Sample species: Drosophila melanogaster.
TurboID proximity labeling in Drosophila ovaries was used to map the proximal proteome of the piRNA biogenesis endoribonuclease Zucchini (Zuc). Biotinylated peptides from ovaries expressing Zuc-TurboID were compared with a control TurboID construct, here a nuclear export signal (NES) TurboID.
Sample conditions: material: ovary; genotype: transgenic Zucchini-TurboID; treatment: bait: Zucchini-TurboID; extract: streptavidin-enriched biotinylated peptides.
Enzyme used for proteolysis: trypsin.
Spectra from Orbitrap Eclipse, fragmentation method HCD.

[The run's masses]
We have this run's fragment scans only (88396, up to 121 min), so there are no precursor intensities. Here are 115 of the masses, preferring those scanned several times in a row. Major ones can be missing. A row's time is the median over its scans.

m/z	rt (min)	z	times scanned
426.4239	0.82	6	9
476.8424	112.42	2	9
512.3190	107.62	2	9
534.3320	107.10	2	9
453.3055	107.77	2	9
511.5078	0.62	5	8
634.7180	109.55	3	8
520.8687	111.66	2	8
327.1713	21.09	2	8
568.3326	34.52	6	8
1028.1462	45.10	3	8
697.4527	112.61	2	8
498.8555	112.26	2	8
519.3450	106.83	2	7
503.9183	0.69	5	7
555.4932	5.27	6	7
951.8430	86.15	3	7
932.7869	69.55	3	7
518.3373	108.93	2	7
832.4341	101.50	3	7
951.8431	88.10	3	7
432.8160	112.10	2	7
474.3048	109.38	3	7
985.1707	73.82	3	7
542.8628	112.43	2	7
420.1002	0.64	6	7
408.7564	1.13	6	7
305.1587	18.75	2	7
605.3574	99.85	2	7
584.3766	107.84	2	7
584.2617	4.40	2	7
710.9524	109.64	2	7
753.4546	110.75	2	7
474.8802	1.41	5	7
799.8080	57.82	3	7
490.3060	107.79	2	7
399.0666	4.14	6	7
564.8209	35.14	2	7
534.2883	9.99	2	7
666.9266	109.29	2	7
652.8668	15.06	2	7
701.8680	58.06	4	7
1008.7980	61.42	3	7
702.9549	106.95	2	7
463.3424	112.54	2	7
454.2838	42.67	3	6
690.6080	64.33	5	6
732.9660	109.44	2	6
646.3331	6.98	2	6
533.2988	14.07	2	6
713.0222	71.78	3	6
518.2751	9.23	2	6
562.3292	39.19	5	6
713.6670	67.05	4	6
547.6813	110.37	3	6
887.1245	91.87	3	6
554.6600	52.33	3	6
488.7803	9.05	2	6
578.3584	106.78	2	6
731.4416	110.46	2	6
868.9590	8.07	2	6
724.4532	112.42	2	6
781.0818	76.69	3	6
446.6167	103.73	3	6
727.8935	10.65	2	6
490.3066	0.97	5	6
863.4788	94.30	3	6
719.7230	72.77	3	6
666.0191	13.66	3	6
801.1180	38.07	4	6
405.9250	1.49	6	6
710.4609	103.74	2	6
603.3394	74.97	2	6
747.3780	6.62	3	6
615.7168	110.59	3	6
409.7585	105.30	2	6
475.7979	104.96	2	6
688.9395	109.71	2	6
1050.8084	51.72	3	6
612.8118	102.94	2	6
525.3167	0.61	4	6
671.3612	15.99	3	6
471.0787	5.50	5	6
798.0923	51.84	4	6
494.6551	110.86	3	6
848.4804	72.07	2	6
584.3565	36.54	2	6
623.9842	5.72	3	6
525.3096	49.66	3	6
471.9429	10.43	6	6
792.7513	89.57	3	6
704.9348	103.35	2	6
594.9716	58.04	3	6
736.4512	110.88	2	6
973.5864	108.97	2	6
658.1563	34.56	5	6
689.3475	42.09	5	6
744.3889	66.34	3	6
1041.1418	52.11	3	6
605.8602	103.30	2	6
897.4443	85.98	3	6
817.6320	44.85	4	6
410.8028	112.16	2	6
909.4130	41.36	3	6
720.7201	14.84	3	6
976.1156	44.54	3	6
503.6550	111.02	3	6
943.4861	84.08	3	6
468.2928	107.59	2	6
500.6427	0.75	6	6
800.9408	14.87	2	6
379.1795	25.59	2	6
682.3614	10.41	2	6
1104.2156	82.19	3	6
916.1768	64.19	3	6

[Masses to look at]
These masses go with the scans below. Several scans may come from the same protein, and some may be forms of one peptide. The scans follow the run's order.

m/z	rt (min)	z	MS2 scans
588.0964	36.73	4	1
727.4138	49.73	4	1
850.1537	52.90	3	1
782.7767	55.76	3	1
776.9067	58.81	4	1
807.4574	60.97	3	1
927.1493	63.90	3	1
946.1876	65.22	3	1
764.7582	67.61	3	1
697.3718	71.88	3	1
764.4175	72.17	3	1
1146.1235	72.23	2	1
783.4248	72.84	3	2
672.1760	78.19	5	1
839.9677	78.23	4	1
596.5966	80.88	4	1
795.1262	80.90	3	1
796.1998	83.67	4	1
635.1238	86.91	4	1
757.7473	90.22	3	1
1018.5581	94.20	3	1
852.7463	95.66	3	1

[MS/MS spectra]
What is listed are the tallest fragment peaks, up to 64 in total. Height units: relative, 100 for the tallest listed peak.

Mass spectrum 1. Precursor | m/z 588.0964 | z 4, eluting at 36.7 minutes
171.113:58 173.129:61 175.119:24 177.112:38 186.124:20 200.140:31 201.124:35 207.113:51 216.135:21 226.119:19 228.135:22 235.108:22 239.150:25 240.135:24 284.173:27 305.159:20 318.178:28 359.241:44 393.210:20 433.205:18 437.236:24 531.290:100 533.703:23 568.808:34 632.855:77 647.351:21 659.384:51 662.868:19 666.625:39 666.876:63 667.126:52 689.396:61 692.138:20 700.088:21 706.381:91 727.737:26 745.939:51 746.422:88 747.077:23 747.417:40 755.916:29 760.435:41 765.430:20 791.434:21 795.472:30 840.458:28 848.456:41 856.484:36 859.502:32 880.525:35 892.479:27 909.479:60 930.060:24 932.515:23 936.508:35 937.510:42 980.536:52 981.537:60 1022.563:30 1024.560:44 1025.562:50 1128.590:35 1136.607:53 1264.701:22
Best candidate: YAQKVGIVLIKNLYSKGDIAR
Conf.: 0.99
From: Lethal (3) 80Fj, isoform A (l(3)80Fj, Q7PLL6)
Matched peaks:
mz,ion
175.119,y1
207.113,a2
235.108,b2
359.241,y3
531.290,y5
568.808,y10(2+)
632.855,y11(2+)
647.351,b6
659.384,y6
689.396,y12(2+)
745.939,y13(2+)
746.422,y7
760.435,b7
795.472,y14(2+)
859.502,b8
880.525,y16(2+)
909.479,y8
930.060,y17(2+)
1022.563,y9
1136.607,y10
1264.701,y11

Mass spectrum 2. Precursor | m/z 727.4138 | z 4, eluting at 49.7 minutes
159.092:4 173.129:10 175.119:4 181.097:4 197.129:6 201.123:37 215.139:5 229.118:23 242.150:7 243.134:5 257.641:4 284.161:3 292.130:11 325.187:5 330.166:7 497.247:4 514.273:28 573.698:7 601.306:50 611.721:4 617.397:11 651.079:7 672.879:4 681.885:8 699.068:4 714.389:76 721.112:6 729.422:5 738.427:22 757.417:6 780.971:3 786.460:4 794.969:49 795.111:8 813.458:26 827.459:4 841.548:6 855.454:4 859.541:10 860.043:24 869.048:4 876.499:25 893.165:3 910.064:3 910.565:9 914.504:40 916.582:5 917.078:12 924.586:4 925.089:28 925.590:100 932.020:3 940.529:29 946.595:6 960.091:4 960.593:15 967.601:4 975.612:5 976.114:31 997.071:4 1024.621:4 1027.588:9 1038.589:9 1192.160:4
Best candidate: TEKKKLIEYQTLLYQITVISPNQR
Conf.: 0.99
From: Lethal (3) 80Fj, isoform A (l(3)80Fj, Q7PLL6)
Matched peaks:
mz,ion
173.129,internal TV-CO
175.119,y1
197.129,internal TL-H2O
201.123,internal TV
215.139,internal TL
242.150,internal QI
243.134,internal IE
257.641,y4(2+)
292.130,internal YQ
497.247,y4-NH3
514.273,y4
601.306,y5
672.879,b11-H2O(2+)
681.885,b11(2+)
714.389,y6
729.422,b12-H2O(2+)
738.427,b12(2+)
786.460,b13-NH3(2+)
794.969,b13(2+)
813.458,y7
841.548,b7
876.499,b14(2+)
914.504,y8
932.020,b15-NH3(2+)
940.529,b15(2+)
997.071,b16(2+)
1027.588,y9
1038.589,b17-H2O(2+)

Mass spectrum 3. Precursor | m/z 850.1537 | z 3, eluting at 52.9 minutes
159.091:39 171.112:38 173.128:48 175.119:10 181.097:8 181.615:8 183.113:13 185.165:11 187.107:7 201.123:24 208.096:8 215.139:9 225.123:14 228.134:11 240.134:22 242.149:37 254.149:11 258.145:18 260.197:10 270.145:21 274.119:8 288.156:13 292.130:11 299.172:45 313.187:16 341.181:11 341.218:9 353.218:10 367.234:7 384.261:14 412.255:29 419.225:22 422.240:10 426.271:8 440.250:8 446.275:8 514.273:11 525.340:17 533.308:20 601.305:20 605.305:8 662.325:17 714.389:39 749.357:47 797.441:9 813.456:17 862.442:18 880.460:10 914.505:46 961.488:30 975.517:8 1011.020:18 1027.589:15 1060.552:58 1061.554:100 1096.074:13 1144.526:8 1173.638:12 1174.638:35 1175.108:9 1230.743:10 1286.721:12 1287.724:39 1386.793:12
Relative to scan 2, this peptide measures about 358.19 Da lighter. Recurring here: scan 2's y1, y4, y5, y6, y7, y8 and y9.
Best candidate: KKLIEYQTLLYQITVISPNQR
Conf.: 0.90
From: Lethal (3) 80Fj, isoform A (l(3)80Fj, Q7PLL6)
Matched peaks:
mz,ion
175.119,y1
514.273,y4
601.305,y5
714.389,y6
813.456,y7
914.505,y8
1027.589,y9
1230.743,b10
Probably co-isolated: IAGAVILPNLGGIYNGR (2+, m/z 849.49): b3 242.149, b4 313.187, b5 412.255, b6 525.340, y10 1060.552, y11 1173.638, y12 1286.721

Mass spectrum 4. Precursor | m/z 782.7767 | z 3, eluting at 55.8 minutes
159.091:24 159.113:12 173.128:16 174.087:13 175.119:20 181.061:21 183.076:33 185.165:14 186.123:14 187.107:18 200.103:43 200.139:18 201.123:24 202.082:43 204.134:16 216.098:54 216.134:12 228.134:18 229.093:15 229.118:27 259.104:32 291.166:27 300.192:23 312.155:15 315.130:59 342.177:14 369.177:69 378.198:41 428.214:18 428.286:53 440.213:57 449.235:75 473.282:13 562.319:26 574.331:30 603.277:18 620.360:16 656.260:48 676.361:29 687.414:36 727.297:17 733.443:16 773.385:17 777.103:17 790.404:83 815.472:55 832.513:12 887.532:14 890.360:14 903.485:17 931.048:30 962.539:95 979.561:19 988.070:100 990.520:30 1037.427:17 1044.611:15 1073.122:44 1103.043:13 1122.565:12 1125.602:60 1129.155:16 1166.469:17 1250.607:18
Best candidate: NSGINSTIIRGIC[Carbamidomethyl]KVIGTTITK
Conf.: 0.90
From: Lethal (3) 80Fj, isoform A (l(3)80Fj, Q7PLL6)
Matched peaks:
mz,ion
174.087,a2
202.082,b2
259.104,b3
620.360,y6
733.443,y7
777.103,precursor-NH3(3+)
832.513,y8
887.532,y16(2+)
931.048,y17(2+)
979.561,y18-NH3(2+)
988.070,y18(2+)
1044.611,y19(2+)
1073.122,y20(2+)

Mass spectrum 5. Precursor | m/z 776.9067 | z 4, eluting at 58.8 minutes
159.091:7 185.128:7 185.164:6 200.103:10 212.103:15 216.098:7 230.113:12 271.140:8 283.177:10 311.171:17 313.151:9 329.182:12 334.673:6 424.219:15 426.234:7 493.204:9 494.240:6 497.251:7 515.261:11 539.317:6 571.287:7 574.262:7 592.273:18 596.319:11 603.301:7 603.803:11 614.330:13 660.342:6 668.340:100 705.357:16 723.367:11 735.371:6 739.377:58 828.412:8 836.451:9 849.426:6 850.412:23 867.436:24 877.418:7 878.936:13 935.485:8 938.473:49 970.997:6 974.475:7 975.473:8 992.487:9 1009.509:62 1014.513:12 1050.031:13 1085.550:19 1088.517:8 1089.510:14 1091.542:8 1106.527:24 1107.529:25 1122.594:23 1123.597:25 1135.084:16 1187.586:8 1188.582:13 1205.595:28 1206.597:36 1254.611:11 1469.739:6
Best candidate: EPAPSQLIVAASALTWSKYSSYNHGTVVK
Conf.: 0.90
From: RE28421p (CG13016, Q8SYY4)
Matched peaks:
mz,ion
159.091,imm. W
592.273,b6-H2O
705.357,b7-H2O
723.367,b7
735.371,y13(2+)
828.412,y14(2+)
836.451,b8
878.936,y15(2+)
935.485,y16(2+)
970.997,y17(2+)
1014.513,y18(2+)
1050.031,y19(2+)
1085.550,y20(2+)
1091.542,y10
1135.084,y21(2+)
1254.611,y11
1469.739,y13
Probably co-isolated: AGTVWVNTYNVLAAQAPFGGYK (3+, m/z 776.40): b3 230.113, b4 329.182, y4 424.219, b5 515.261, y5 571.287, b6 614.330, y6 668.340, y7 739.377, y8 867.436, y9 938.473, b9 992.487, y10 1009.509, b10 1106.527, y11 1122.594, b11 1205.595

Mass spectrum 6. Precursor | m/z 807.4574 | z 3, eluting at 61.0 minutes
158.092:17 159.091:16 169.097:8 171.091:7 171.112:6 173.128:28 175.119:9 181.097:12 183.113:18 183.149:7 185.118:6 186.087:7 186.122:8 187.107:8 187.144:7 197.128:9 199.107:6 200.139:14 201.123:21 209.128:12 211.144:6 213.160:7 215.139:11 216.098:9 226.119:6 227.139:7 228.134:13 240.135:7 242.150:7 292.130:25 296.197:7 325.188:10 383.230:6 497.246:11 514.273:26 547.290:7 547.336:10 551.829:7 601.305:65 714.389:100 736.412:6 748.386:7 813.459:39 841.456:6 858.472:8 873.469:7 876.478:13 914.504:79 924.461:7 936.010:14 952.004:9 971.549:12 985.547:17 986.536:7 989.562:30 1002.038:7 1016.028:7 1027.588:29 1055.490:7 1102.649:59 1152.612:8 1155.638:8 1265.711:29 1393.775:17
Relative to scan 3, the neutral mass is about 128.09 Da lighter. Recurring here: scan 3's y1, y4, y5, y6, y7, y8 and y9. Moved by the same mass: scan 3's b10 to 1102.649 (b9 here).
Best candidate: KLIEYQTLLYQITVISPNQR
Conf.: 0.99
From: Lethal (3) 80Fj, isoform A (l(3)80Fj, Q7PLL6)
Matched peaks:
mz,ion
158.092,y1-NH3
173.128,internal TV-CO
175.119,y1
183.113,internal TV-H2O
187.144,internal TL-CO
197.128,internal TL-H2O
201.123,internal TV
213.160,internal VI
215.139,internal TL
242.150,internal QI
292.130,internal YQ
497.246,y4-NH3
514.273,y4
551.829,b9(2+)
601.305,y5
714.389,y6
813.459,y7
858.472,b7-H2O
876.478,b7
914.504,y8
971.549,b8-H2O
989.562,b8
1027.588,y9
1102.649,b9
1155.638,y10
1265.711,b10
1393.775,b11

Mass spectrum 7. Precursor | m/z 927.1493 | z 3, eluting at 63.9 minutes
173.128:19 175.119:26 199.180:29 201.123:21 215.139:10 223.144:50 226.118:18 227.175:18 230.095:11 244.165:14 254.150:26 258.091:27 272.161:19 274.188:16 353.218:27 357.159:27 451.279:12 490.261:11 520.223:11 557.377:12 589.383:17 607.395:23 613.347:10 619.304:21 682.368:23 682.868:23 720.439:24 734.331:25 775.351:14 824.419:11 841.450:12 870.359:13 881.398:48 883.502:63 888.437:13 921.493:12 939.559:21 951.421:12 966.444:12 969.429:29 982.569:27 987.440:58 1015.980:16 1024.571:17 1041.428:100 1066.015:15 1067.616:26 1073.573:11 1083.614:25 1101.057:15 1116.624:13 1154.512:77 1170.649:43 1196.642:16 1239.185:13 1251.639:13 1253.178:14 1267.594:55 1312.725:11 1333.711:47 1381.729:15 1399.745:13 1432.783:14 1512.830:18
Best candidate: LIEGSRGILQGTSSLLLC[Carbamidomethyl]FDESEVR
Conf.: 0.99
From: Vinculin (Vinc, O46037)
Matched peaks:
mz,ion
175.119,y1
199.180,a2
227.175,b2
274.188,y2
490.261,y4
613.347,b12(2+)
619.304,y5
734.331,y6
881.398,y7
939.559,b9
1041.428,y8
1067.616,b10
1154.512,y9
1267.594,y10
1312.725,b13
1381.729,b14-H2O
1399.745,b14
1512.830,b15

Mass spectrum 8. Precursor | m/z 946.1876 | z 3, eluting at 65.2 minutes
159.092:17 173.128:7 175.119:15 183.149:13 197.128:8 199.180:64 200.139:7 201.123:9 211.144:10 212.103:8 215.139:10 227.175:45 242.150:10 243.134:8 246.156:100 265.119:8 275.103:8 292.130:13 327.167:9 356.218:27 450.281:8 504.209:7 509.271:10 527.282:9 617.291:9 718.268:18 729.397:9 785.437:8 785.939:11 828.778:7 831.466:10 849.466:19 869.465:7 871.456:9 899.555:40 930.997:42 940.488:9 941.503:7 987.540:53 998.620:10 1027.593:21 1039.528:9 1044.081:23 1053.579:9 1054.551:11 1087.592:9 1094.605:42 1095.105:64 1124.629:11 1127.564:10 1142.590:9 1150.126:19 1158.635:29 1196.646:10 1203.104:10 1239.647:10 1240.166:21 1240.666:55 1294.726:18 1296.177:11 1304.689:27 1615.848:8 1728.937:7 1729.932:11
Best candidate: LIEYQTLLYQITVISPNQRVTDAR selected as M+2
Conf.: 0.90
From: Lethal (3) 80Fj, isoform A (l(3)80Fj, Q7PLL6)
Matched peaks:
mz,ion
173.128,internal TV-CO
175.119,y1
197.128,internal TL-H2O
199.180,a2
201.123,internal TV
212.103,internal PN
215.139,internal TL
227.175,b2
242.150,internal QI
243.134,internal IE
246.156,y2
292.130,internal YQ
356.218,b3
785.437,y14(2+)
785.939,y14(2+) M+1
849.466,y15(2+)
930.997,y16(2+)
987.540,y17(2+)
1039.528,y9-NH3
1044.081,y18(2+)
1094.605,y19(2+)
1095.105,y19(2+) M+1
1150.126,y20-NH3(2+)
1158.635,y20(2+)
1239.647,y11-NH3
1240.166,y21(2+)
1240.666,y21(2+) M+1
1296.177,y22-NH3(2+)
1304.689,y22(2+)

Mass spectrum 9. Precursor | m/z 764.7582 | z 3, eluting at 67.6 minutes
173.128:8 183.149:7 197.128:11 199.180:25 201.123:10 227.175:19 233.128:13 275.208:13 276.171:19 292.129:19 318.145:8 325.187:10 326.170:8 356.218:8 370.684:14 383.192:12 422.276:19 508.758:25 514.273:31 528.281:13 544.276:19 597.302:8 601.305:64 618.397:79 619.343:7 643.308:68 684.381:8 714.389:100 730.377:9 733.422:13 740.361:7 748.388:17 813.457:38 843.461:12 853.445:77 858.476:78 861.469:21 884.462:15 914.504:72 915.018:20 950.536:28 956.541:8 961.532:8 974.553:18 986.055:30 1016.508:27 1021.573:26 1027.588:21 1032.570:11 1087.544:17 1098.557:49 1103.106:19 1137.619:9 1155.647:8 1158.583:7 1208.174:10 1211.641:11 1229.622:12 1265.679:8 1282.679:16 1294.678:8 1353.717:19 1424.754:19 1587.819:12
Against scan 6, this peptide measures about 128.10 Da lighter. The peaks in common include that scan's y4, y5, y6, y7, y8, y9 and y10. Shifted by that mass: scan 6's b7 to 748.388 (b6 here), b8 to 861.469 (b7 here), b9 to 974.553 (b8 here), b10 to 1137.619 (b9 here), b11 to 1265.679 (b10 here).
Best candidate: LIEYQTLLYQITVISPNQR
Conf.: 0.99
From: Lethal (3) 80Fj, isoform A (l(3)80Fj, Q7PLL6)
Matched peaks:
mz,ion
199.180,a2
227.175,b2
356.218,b3
514.273,y4
601.305,y5
714.389,y6
730.377,b6-H2O
748.388,b6
813.457,y7
843.461,b7-H2O
861.469,b7
914.504,y8
956.541,b8-H2O
974.553,b8
1027.588,y9
1137.619,b9
1155.647,y10
1265.679,b10

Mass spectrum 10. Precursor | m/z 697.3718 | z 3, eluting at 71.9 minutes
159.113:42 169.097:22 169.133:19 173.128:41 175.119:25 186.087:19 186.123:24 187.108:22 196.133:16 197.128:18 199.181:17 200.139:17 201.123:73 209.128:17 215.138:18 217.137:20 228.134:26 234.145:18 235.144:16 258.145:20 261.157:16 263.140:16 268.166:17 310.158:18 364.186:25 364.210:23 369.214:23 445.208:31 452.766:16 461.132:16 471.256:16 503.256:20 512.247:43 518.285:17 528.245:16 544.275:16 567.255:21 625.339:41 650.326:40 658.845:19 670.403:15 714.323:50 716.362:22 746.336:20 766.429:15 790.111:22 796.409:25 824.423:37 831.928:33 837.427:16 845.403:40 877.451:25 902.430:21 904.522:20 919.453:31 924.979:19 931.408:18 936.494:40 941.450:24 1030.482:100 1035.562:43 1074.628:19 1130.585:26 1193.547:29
Best candidate: FIHNLPDVVINIFTSGM[Oxidation]R selected as M+1
Conf.: 0.99
From: Lethal (3) 80Fj, isoform A (l(3)80Fj, Q7PLL6)
Matched peaks:
mz,ion
175.119,y1
261.157,b2
503.256,y5-CH4SO
518.285,b9(2+)
567.255,y5
625.339,b5
650.326,y6-CH4SO
714.323,y6
837.427,b7
877.451,y8-CH4SO
936.494,b8
941.450,y8
1035.562,b9

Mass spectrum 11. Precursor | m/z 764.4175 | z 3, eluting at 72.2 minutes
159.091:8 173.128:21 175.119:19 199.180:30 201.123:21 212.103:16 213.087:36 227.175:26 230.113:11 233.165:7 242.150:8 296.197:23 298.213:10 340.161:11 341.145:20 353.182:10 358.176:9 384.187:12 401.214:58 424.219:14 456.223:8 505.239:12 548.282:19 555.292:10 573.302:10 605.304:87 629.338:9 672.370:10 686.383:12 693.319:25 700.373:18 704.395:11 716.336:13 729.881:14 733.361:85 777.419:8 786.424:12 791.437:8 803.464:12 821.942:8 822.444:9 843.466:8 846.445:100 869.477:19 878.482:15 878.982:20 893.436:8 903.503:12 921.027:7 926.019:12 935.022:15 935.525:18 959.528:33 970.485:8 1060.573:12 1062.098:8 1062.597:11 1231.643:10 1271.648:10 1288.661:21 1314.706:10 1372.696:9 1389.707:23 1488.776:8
Best candidate: LSLFGSVVVTGGNTLLQGFPER
Conf.: 0.99
From: Brahma associated protein 55kD (Bap55, Q7K012)
Matched peaks:
mz,ion
173.128,a2
175.119,y1
199.180,internal LL-CO
201.123,b2
227.175,internal LL
242.150,internal LQ
296.197,b3-H2O
298.213,internal VVV
358.176,y6-H2O(2+)
384.187,y3-NH3
401.214,y3
548.282,y4
605.304,y5
686.383,b7-H2O
704.395,b7
716.336,y6-NH3
733.361,y6
803.464,b8
846.445,y7
959.528,y8
1060.573,y9
1231.643,y11
1288.661,y12
1314.706,b14-H2O
1389.707,y13
1488.776,y14

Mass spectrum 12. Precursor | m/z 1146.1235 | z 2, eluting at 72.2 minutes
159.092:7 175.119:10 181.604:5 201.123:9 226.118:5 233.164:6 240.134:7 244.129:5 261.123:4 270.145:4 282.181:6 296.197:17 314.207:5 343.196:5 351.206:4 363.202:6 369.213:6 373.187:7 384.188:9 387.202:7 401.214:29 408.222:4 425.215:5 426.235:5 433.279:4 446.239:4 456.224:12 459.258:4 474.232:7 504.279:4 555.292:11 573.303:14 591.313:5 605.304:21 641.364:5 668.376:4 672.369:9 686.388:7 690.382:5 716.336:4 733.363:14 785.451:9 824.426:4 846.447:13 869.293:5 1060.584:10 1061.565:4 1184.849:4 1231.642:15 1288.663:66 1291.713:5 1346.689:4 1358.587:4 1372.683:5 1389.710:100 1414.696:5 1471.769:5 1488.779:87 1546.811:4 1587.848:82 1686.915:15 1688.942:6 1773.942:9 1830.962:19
The same neutral mass as scan 11, in a different charge state and at about the same time. The peaks in common include scan 11's y3, y5, y6, y7, y11, y12, y13 and y14.
Best candidate: LSLFGSVVVTGGNTLLQGFPER
Conf.: 0.99
From: Brahma associated protein 55kD (Bap55, Q7K012)
Matched peaks:
mz,ion
175.119,y1
201.123,b2
226.118,internal GSV-H2O
244.129,internal GSV
296.197,b3-H2O
314.207,b3
343.196,internal GSVV
384.188,y3-NH3
401.214,y3
446.239,internal LQGF
605.304,y5
686.388,b7-H2O
716.336,y6-NH3
733.363,y6
785.451,b8-H2O
846.447,y7
1231.642,y11
1288.663,y12
1372.683,y13-NH3
1389.710,y13
1488.779,y14
1587.848,y15
1773.942,y17
1830.962,y18

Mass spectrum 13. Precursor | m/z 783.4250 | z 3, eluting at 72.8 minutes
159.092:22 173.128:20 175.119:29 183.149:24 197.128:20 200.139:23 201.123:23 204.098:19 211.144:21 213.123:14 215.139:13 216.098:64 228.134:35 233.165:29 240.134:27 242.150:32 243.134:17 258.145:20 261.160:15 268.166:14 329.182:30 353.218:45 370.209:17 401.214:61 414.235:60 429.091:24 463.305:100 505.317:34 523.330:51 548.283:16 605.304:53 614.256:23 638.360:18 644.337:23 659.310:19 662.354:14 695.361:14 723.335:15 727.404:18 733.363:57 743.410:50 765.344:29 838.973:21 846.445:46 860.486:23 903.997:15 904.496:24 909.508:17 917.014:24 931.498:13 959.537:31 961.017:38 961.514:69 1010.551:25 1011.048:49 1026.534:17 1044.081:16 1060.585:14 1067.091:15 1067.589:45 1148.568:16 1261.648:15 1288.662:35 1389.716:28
Against scan 12, the neutral mass is about 57.02 Da heavier. Shared peaks include that scan's y1, y3, y5, y6, y7 and y12. Moved by the same mass: scan 12's b2 to 258.145.
Best candidate: [Carbamidomethyl]-LSLFGSVVVTGGNTLLQGFPER
Conf.: 0.65
Alternative assignments: another sequence or form 0.35
From: Brahma associated protein 55kD (Bap55, Q7K012), if the peptide is right
Matched peaks:
mz,ion
175.119,y1
216.098,internal TGG
240.134,b2-H2O
258.145,b2
329.182,internal NTL
353.218,b3-H2O
401.214,y3
548.283,y4
605.304,y5
644.337,b6-H2O
662.354,b6
695.361,y13(2+)
733.363,y6
743.410,b7-H2O
846.445,y7
860.486,b8
1288.662,y12

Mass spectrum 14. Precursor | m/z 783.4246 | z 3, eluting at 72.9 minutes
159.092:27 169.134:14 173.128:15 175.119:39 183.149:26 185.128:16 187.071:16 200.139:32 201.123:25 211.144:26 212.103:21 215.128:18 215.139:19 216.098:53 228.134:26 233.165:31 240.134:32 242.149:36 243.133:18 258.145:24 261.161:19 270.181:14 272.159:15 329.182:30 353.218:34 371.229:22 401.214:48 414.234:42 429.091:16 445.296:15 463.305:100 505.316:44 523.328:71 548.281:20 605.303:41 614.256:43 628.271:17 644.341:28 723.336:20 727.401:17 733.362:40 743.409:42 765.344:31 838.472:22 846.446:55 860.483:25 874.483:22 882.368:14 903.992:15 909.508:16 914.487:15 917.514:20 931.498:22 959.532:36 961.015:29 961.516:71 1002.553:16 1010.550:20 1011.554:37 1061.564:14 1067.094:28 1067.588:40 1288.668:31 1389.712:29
Against scan 12, the neutral mass is about 57.02 Da heavier. Shared peaks include scan 12's y1, y3, y5, y6 and y7. Moved by the same mass: scan 12's b2 to 258.145, b3 to 371.229.
Best candidate: [Carbamidomethyl]-LSLFGSVVVTGGNTLLQGFPER
Conf.: 0.65
Alternative assignments: another sequence or form 0.35
From: Brahma associated protein 55kD (Bap55, Q7K012), if the peptide is right
Matched peaks:
mz,ion
175.119,y1
216.098,internal TGG
240.134,b2-H2O
258.145,b2
329.182,internal NTL
353.218,b3-H2O
371.229,b3
401.214,y3
548.281,y4
605.303,y5
644.341,b6-H2O
733.362,y6
743.409,b7-H2O
846.446,y7
860.483,b8
959.532,y8

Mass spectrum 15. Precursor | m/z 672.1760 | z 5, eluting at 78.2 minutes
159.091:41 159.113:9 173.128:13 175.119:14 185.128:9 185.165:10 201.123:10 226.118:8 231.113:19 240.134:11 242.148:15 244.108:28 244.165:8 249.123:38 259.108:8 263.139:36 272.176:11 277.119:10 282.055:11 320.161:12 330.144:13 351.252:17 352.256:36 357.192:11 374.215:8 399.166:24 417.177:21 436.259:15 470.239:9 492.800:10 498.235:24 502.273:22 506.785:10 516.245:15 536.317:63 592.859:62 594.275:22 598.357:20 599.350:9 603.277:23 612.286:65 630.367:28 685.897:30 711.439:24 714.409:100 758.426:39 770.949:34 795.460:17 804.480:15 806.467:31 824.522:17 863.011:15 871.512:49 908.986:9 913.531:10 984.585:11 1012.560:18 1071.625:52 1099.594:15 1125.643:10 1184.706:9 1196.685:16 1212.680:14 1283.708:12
Best candidate: EFASVSPQKSC[Carbamidomethyl]KLAVIALGWISIIQKQAQR
Conf.: 0.99
From: Lethal (3) 80Fj, isoform A (l(3)80Fj, Q7PLL6)
Matched peaks:
mz,ion
159.091,imm. W
173.128,internal IS-CO
175.119,y1
185.128,internal LA
201.123,internal IS
226.118,internal PQ
242.148,internal IQ
244.108,internal GW
249.123,a2
259.108,b2-H2O
277.119,b2
320.161,a3
330.144,b3-H2O
357.192,internal LGW
374.215,y3
417.177,b4-H2O
436.259,y7(2+)
492.800,y8(2+)
502.273,y4
516.245,b5-H2O
536.317,y9(2+)
592.859,y10(2+)
603.277,b6-H2O
630.367,y5
685.897,y11(2+)
714.409,y12(2+)
758.426,y6
770.949,y13(2+)
806.467,y14(2+)
863.011,y15(2+)
871.512,y7
908.986,b17(2+)
984.585,y8
1071.625,y9
1184.706,y10

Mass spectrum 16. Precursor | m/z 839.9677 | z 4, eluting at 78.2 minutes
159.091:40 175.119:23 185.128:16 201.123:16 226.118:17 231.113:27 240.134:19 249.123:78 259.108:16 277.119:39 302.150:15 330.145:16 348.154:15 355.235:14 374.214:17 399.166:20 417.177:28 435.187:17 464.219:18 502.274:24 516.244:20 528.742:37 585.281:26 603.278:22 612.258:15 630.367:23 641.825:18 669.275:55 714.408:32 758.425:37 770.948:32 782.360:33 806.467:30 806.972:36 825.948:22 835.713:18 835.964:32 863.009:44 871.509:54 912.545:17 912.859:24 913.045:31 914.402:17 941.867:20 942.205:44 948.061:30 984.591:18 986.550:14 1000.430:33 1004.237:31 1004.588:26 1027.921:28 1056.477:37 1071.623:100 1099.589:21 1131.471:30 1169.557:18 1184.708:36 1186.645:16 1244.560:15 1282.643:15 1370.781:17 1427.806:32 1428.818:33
The same neutral mass as scan 15, in a different charge state and at about the same time. The peaks in common include that scan's y7, y8, y9, y10, y12(2+), y13(2+), y14(2+) and y15(2+).
Best candidate: EFASVSPQKSC[Carbamidomethyl]KLAVIALGWISIIQKQAQR
Conf.: 0.99
From: Lethal (3) 80Fj, isoform A (l(3)80Fj, Q7PLL6)
Matched peaks:
mz,ion
159.091,imm. W
175.119,y1
185.128,internal LA
201.123,internal IS
226.118,internal PQ
249.123,a2
259.108,b2-H2O
277.119,b2
330.145,b3-H2O
348.154,b3
355.235,internal IIQ
374.214,y3
417.177,b4-H2O
435.187,b4
502.274,y4
516.244,b5-H2O
603.278,b6-H2O
630.367,y5
714.408,y12(2+)
758.425,y6
770.948,y13(2+)
806.467,y14(2+)
806.972,y14(2+) M+1
835.713,precursor-NH3(4+)
835.964,precursor-NH3(4+) M+1
863.009,y15(2+)
871.509,y7
912.545,y16(2+)
912.859,y24(3+)
913.045,y16(2+) M+1
941.867,y25(3+)
942.205,y25(3+) M+1
948.061,y17(2+)
984.591,y8
1071.623,y9
1184.708,y10
1370.781,y11
1427.806,y12
1428.818,y12 M+1

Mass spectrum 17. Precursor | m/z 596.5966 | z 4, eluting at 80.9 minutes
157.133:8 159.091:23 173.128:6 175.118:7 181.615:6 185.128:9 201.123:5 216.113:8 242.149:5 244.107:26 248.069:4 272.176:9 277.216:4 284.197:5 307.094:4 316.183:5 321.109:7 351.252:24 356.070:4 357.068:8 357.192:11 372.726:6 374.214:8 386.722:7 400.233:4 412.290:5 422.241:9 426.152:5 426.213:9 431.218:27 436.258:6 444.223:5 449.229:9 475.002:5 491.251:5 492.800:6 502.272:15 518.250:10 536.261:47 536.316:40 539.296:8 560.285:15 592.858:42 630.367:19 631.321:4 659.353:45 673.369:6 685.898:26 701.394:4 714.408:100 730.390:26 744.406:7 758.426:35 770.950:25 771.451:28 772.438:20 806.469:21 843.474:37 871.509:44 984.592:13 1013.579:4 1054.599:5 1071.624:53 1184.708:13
Relative to scan 16, this peptide measures about 973.48 Da lighter. Recurring here: that scan's y6, y7, y8, y9, y10, y12(2+), y13(2+) and y14(2+).
Best candidate: SC[Carbamidomethyl]KLAVIALGWISIIQKQAQR
Conf.: 0.99
From: Lethal (3) 80Fj, isoform A (l(3)80Fj, Q7PLL6)
Matched peaks:
mz,ion
157.133,internal LA-CO
159.091,imm. W
173.128,internal IS-CO
175.118,y1
185.128,internal LA
201.123,internal IS
216.113,internal GW-CO
242.149,internal IQ
244.107,internal GW
248.069,b2
284.197,internal LAV
357.192,internal LGW
374.214,y3
386.722,b7(2+)
412.290,internal KLAV
422.241,b8(2+)
436.258,y7(2+)
444.223,internal GWIS
492.800,y8(2+)
502.272,y4
536.316,y9(2+)
560.285,b5
592.858,y10(2+)
630.367,y5
659.353,b6
685.898,y11(2+)
714.408,y12(2+)
758.426,y6
770.950,y13(2+)
771.451,y13(2+) M+1
772.438,b7
806.469,y14(2+)
843.474,b8
871.509,y7
984.592,y8
1013.579,b10
1054.599,y9-NH3
1071.624,y9
1184.708,y10

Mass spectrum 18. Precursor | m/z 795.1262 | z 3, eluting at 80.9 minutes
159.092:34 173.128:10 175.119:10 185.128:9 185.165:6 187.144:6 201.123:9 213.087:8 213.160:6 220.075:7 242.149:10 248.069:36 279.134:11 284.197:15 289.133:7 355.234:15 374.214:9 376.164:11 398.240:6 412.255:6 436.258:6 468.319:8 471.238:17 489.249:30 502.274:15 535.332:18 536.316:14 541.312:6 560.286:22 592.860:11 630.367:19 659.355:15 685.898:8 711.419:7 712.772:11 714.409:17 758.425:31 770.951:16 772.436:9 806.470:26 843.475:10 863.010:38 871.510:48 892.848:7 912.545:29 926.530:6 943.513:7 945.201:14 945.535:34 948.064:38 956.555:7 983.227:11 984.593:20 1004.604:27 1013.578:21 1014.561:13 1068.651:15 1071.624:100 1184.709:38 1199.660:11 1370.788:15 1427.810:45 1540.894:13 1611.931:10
Same neutral mass as scan 17, at another charge and at about the same time. Shared peaks include scan 17's y9, y9(2+), y10, y10(2+), y11(2+), y12(2+), y13(2+) and y14(2+).
Best candidate: SC[Carbamidomethyl]KLAVIALGWISIIQKQAQR
Conf.: 0.99
From: Lethal (3) 80Fj, isoform A (l(3)80Fj, Q7PLL6)
Matched peaks:
mz,ion
159.092,imm. W
173.128,internal IS-CO
175.119,y1
185.128,internal LA
185.165,internal VI-CO
201.123,internal IS
213.160,internal VI
220.075,a2
242.149,internal IQ
248.069,b2
284.197,internal LAV
289.133,internal C[Carbamidomethyl]K
355.234,internal IIQ
374.214,y3
376.164,b3
436.258,y7(2+)
471.238,b4-H2O
489.249,b4
502.274,y4
536.316,y9(2+)
560.286,b5
592.860,y10(2+)
630.367,y5
659.355,b6
685.898,y11(2+)
712.772,y19(3+)
714.409,y12(2+)
758.425,y6
770.951,y13(2+)
772.436,b7
806.470,y14(2+)
843.475,b8
863.010,y15(2+)
871.510,y7
912.545,y16(2+)
948.064,y17(2+)
956.555,b9
984.593,y8
1004.604,y18(2+)
1013.578,b10
1068.651,y19(2+)
1071.624,y9
1184.709,y10
1199.660,b11
1370.788,y11
1427.810,y12
1540.894,y13
1611.931,y14

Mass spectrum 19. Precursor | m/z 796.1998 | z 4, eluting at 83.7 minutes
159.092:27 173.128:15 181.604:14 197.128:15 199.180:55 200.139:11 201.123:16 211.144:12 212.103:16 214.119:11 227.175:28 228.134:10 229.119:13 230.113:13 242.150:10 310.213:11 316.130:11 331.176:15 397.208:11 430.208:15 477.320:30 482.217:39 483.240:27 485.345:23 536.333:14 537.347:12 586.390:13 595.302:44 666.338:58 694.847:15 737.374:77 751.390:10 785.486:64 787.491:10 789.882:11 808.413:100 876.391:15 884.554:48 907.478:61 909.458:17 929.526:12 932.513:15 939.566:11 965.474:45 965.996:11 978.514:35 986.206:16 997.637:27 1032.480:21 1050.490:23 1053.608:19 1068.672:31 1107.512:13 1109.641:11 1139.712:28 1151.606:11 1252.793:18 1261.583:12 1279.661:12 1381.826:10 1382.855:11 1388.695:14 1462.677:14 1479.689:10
Best candidate: LLGQQSIQHGNEPLVWELAALVAQTPLKK
Conf.: 0.90
From: RE04643p (CG5290, Q5U160)
Matched peaks:
mz,ion
159.092,imm. W
199.180,a2
227.175,b2
310.213,internal PLV
485.345,y4
586.390,y5
785.486,y7
884.554,y8
997.637,y9
1068.672,y10
1139.712,y11
1252.793,y12
1381.826,y13
Probably co-isolated: LDAGTFGTMGVGPGFAVAAALFC[Carbamidomethyl]R (3+, m/z 796.06): b2 229.119, y3 482.217, y4 595.302, y5 666.338, y6 737.374, y7 808.413, y8 907.478, y9 978.514, b11 1050.490, b12 1107.512, b14 1261.583, y12 1279.661, b16 1479.689

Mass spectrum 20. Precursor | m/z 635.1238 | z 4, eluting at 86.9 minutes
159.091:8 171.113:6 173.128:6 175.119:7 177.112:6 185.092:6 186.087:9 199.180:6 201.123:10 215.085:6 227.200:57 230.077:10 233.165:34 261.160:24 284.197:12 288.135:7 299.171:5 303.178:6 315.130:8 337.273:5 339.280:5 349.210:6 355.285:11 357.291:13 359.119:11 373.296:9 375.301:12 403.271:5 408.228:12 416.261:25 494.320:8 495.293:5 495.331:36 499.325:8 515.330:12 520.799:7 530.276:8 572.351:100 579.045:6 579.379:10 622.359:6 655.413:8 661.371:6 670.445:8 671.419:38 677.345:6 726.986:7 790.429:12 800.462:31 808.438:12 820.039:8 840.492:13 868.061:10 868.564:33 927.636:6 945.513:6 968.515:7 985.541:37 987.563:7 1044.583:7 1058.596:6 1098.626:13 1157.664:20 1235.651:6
Best candidate: DNEVMTLPSVLQALVLAKVKQLK
Conf.: 0.60
Alternative assignments: another sequence or form 0.40
From: RE04643p (CG5290, Q5U160), if the peptide is right
Matched peaks:
mz,ion
230.077,b2
359.119,b3
499.325,y4-NH3
579.045,y16(3+)
579.379,y16(3+) M+1
868.061,y16(2+)
927.636,y8
Probably co-isolated: FIFLTWIGQEVGVIQR (3+, m/z 636.02): y1 175.119, b2 261.160, y2 303.178, b3 408.228, y3 416.261, y4 515.330, y5 572.351, b5 622.359, y6 671.419, y7 800.462, b6 808.438, y9 985.541, y10 1098.626, b10 1235.651

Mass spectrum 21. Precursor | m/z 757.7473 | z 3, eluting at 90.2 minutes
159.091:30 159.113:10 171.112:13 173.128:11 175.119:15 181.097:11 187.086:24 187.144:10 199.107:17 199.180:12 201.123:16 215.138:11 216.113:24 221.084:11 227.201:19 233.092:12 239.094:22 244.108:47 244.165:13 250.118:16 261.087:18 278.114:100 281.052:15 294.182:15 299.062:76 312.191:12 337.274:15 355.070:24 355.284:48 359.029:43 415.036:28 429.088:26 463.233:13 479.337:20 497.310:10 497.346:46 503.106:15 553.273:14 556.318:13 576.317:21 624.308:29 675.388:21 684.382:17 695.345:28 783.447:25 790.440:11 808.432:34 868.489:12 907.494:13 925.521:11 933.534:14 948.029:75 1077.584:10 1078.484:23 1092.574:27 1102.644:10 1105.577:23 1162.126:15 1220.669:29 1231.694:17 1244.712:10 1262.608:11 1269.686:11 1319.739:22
Best candidate: YNVPAFFLVKNAVLAAFSSGR
Conf.: 0.99
From: Brahma associated protein 55kD (Bap55, Q7K012)
Matched peaks:
mz,ion
175.119,y1
250.118,a2
261.087,b2-NH3
278.114,b2
463.233,internal PAFF
553.273,y5
576.317,internal PAFFL
624.308,y6
675.388,internal PAFFLV
695.345,y7
790.440,y15(2+)
808.432,y8
907.494,y9
948.029,y18(2+)
1092.574,y11
1220.669,y12
1319.739,y13

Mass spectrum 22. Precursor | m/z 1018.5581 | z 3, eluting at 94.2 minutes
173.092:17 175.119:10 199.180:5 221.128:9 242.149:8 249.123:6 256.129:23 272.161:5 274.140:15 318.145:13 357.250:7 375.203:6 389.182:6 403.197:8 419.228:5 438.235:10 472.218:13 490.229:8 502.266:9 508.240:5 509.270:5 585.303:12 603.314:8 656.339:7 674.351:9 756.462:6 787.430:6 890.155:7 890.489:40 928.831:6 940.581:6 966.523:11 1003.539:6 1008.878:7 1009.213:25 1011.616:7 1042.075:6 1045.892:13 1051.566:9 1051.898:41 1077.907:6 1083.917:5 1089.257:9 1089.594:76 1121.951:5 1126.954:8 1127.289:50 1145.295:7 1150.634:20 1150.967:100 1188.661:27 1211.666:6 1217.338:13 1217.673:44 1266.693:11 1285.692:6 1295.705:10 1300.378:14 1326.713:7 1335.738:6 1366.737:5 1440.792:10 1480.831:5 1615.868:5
Best candidate: LLGQQSIQHGNEPLVWELAALVAQTPLK
Conf.: 0.45
Alternative assignments: another sequence or form 0.55
From: RE04643p (CG5290, Q5U160), if the peptide is right
Matched peaks:
mz,ion
199.180,a2
357.250,y3
756.462,y7
940.581,y9
1011.616,y10

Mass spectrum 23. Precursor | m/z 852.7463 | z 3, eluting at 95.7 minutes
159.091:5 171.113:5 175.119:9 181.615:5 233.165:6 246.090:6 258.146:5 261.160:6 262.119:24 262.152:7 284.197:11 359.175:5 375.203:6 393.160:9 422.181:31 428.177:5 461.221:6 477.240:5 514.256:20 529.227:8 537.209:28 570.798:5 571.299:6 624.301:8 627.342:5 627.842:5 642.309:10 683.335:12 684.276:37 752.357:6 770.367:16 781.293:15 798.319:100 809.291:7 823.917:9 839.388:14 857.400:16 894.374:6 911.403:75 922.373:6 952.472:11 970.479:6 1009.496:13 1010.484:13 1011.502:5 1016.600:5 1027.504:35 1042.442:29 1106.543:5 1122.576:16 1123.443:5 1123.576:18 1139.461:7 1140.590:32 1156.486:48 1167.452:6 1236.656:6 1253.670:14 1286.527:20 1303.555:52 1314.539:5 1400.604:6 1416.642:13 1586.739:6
Best candidate: SPENTLQSIGLIFNMLNFDC[Carbamidomethyl]SR
Conf.: 0.98
From: Lethal (3) 80Fj, isoform A (l(3)80Fj, Q7PLL6)
Matched peaks:
mz,ion
171.113,internal IG
175.119,y1
233.165,internal IF-CO
246.090,internal NM
258.146,internal SIG
261.160,internal IF
262.119,internal FN
262.152,y2
284.197,internal IGL
359.175,internal NML
375.203,internal IFN
393.160,internal FNM
422.181,y3
428.177,b4
529.227,b5
537.209,y4
624.301,b6-H2O
642.309,b6
683.335,internal PENTLQ
684.276,y5
752.357,b7-H2O
770.367,b7
781.293,y6-NH3
798.319,y6
839.388,b8-H2O
857.400,b8
894.374,y7-NH3
911.403,y7
952.472,b9-H2O
970.479,b9
1009.496,b10-H2O
1010.484,b10-NH3
1027.504,b10
1042.442,y8
1122.576,b11-H2O
1123.576,b11-H2O M+1
1139.461,y9-NH3
1140.590,b11
1156.486,y9
1236.656,b12-NH3
1253.670,b12
1286.527,y10-NH3
1303.555,y10
1416.642,y11
1586.739,y13

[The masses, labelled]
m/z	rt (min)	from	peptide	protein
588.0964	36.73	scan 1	YAQKVGIVLIKNLYSKGDIAR	l(3)80Fj
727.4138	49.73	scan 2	TEKKKLIEYQTLLYQITVISPNQR	l(3)80Fj
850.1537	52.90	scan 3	KKLIEYQTLLYQITVISPNQR	l(3)80Fj
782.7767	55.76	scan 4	NSGINSTIIRGIC[Carbamidomethyl]KVIGTTITK	l(3)80Fj
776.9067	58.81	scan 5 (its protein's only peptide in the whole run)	EPAPSQLIVAASALTWSKYSSYNHGTVVK	RE28421p (Q8SYY4) (rests on one peptide)
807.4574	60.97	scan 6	KLIEYQTLLYQITVISPNQR	l(3)80Fj
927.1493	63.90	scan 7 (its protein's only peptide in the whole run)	LIEGSRGILQGTSSLLLC[Carbamidomethyl]FDESEVR	Vinc (rests on one peptide)
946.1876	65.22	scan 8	LIEYQTLLYQITVISPNQRVTDAR selected as M+2	l(3)80Fj
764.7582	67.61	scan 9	LIEYQTLLYQITVISPNQR	l(3)80Fj
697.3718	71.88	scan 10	FIHNLPDVVINIFTSGM[Oxidation]R selected as M+1	l(3)80Fj
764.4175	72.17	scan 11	LSLFGSVVVTGGNTLLQGFPER	Bap55
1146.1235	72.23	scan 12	LSLFGSVVVTGGNTLLQGFPER	Bap55
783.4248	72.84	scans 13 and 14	[Carbamidomethyl]-LSLFGSVVVTGGNTLLQGFPER (uncertain)	Bap55, if the peptide is right
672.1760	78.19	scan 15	EFASVSPQKSC[Carbamidomethyl]KLAVIALGWISIIQKQAQR	l(3)80Fj
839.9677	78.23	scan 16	EFASVSPQKSC[Carbamidomethyl]KLAVIALGWISIIQKQAQR	l(3)80Fj
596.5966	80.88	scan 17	SC[Carbamidomethyl]KLAVIALGWISIIQKQAQR	l(3)80Fj
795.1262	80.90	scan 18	SC[Carbamidomethyl]KLAVIALGWISIIQKQAQR	l(3)80Fj
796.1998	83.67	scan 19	LLGQQSIQHGNEPLVWELAALVAQTPLKK	RE04643p (Q5U160)
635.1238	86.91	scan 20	DNEVMTLPSVLQALVLAKVKQLK (uncertain)	RE04643p (Q5U160), if the peptide is right
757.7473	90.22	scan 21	YNVPAFFLVKNAVLAAFSSGR	Bap55
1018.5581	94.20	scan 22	LLGQQSIQHGNEPLVWELAALVAQTPLK (only a guess)	RE04643p (Q5U160), if the peptide is right
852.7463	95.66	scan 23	SPENTLQSIGLIFNMLNFDC[Carbamidomethyl]SR	l(3)80Fj

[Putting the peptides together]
- Scans 1, 2, 3, 4, 6, 8, 9, 10, 15, 16, 17, 18 and 23: 11 peptides of Lethal (3) 80Fj, isoform A (l(3)80Fj, Q7PLL6). These scans cover residues 38-59, 99-128, 135-163, 270-312 and 414-431 of its 2630 residues.
- Scans 11, 12 and 21: 2 peptides of Brahma associated protein 55kD (Bap55, Q7K012). These scans cover residues 149-169 and 338-359 of its 425 residues. Scans 13 and 14 may belong here too.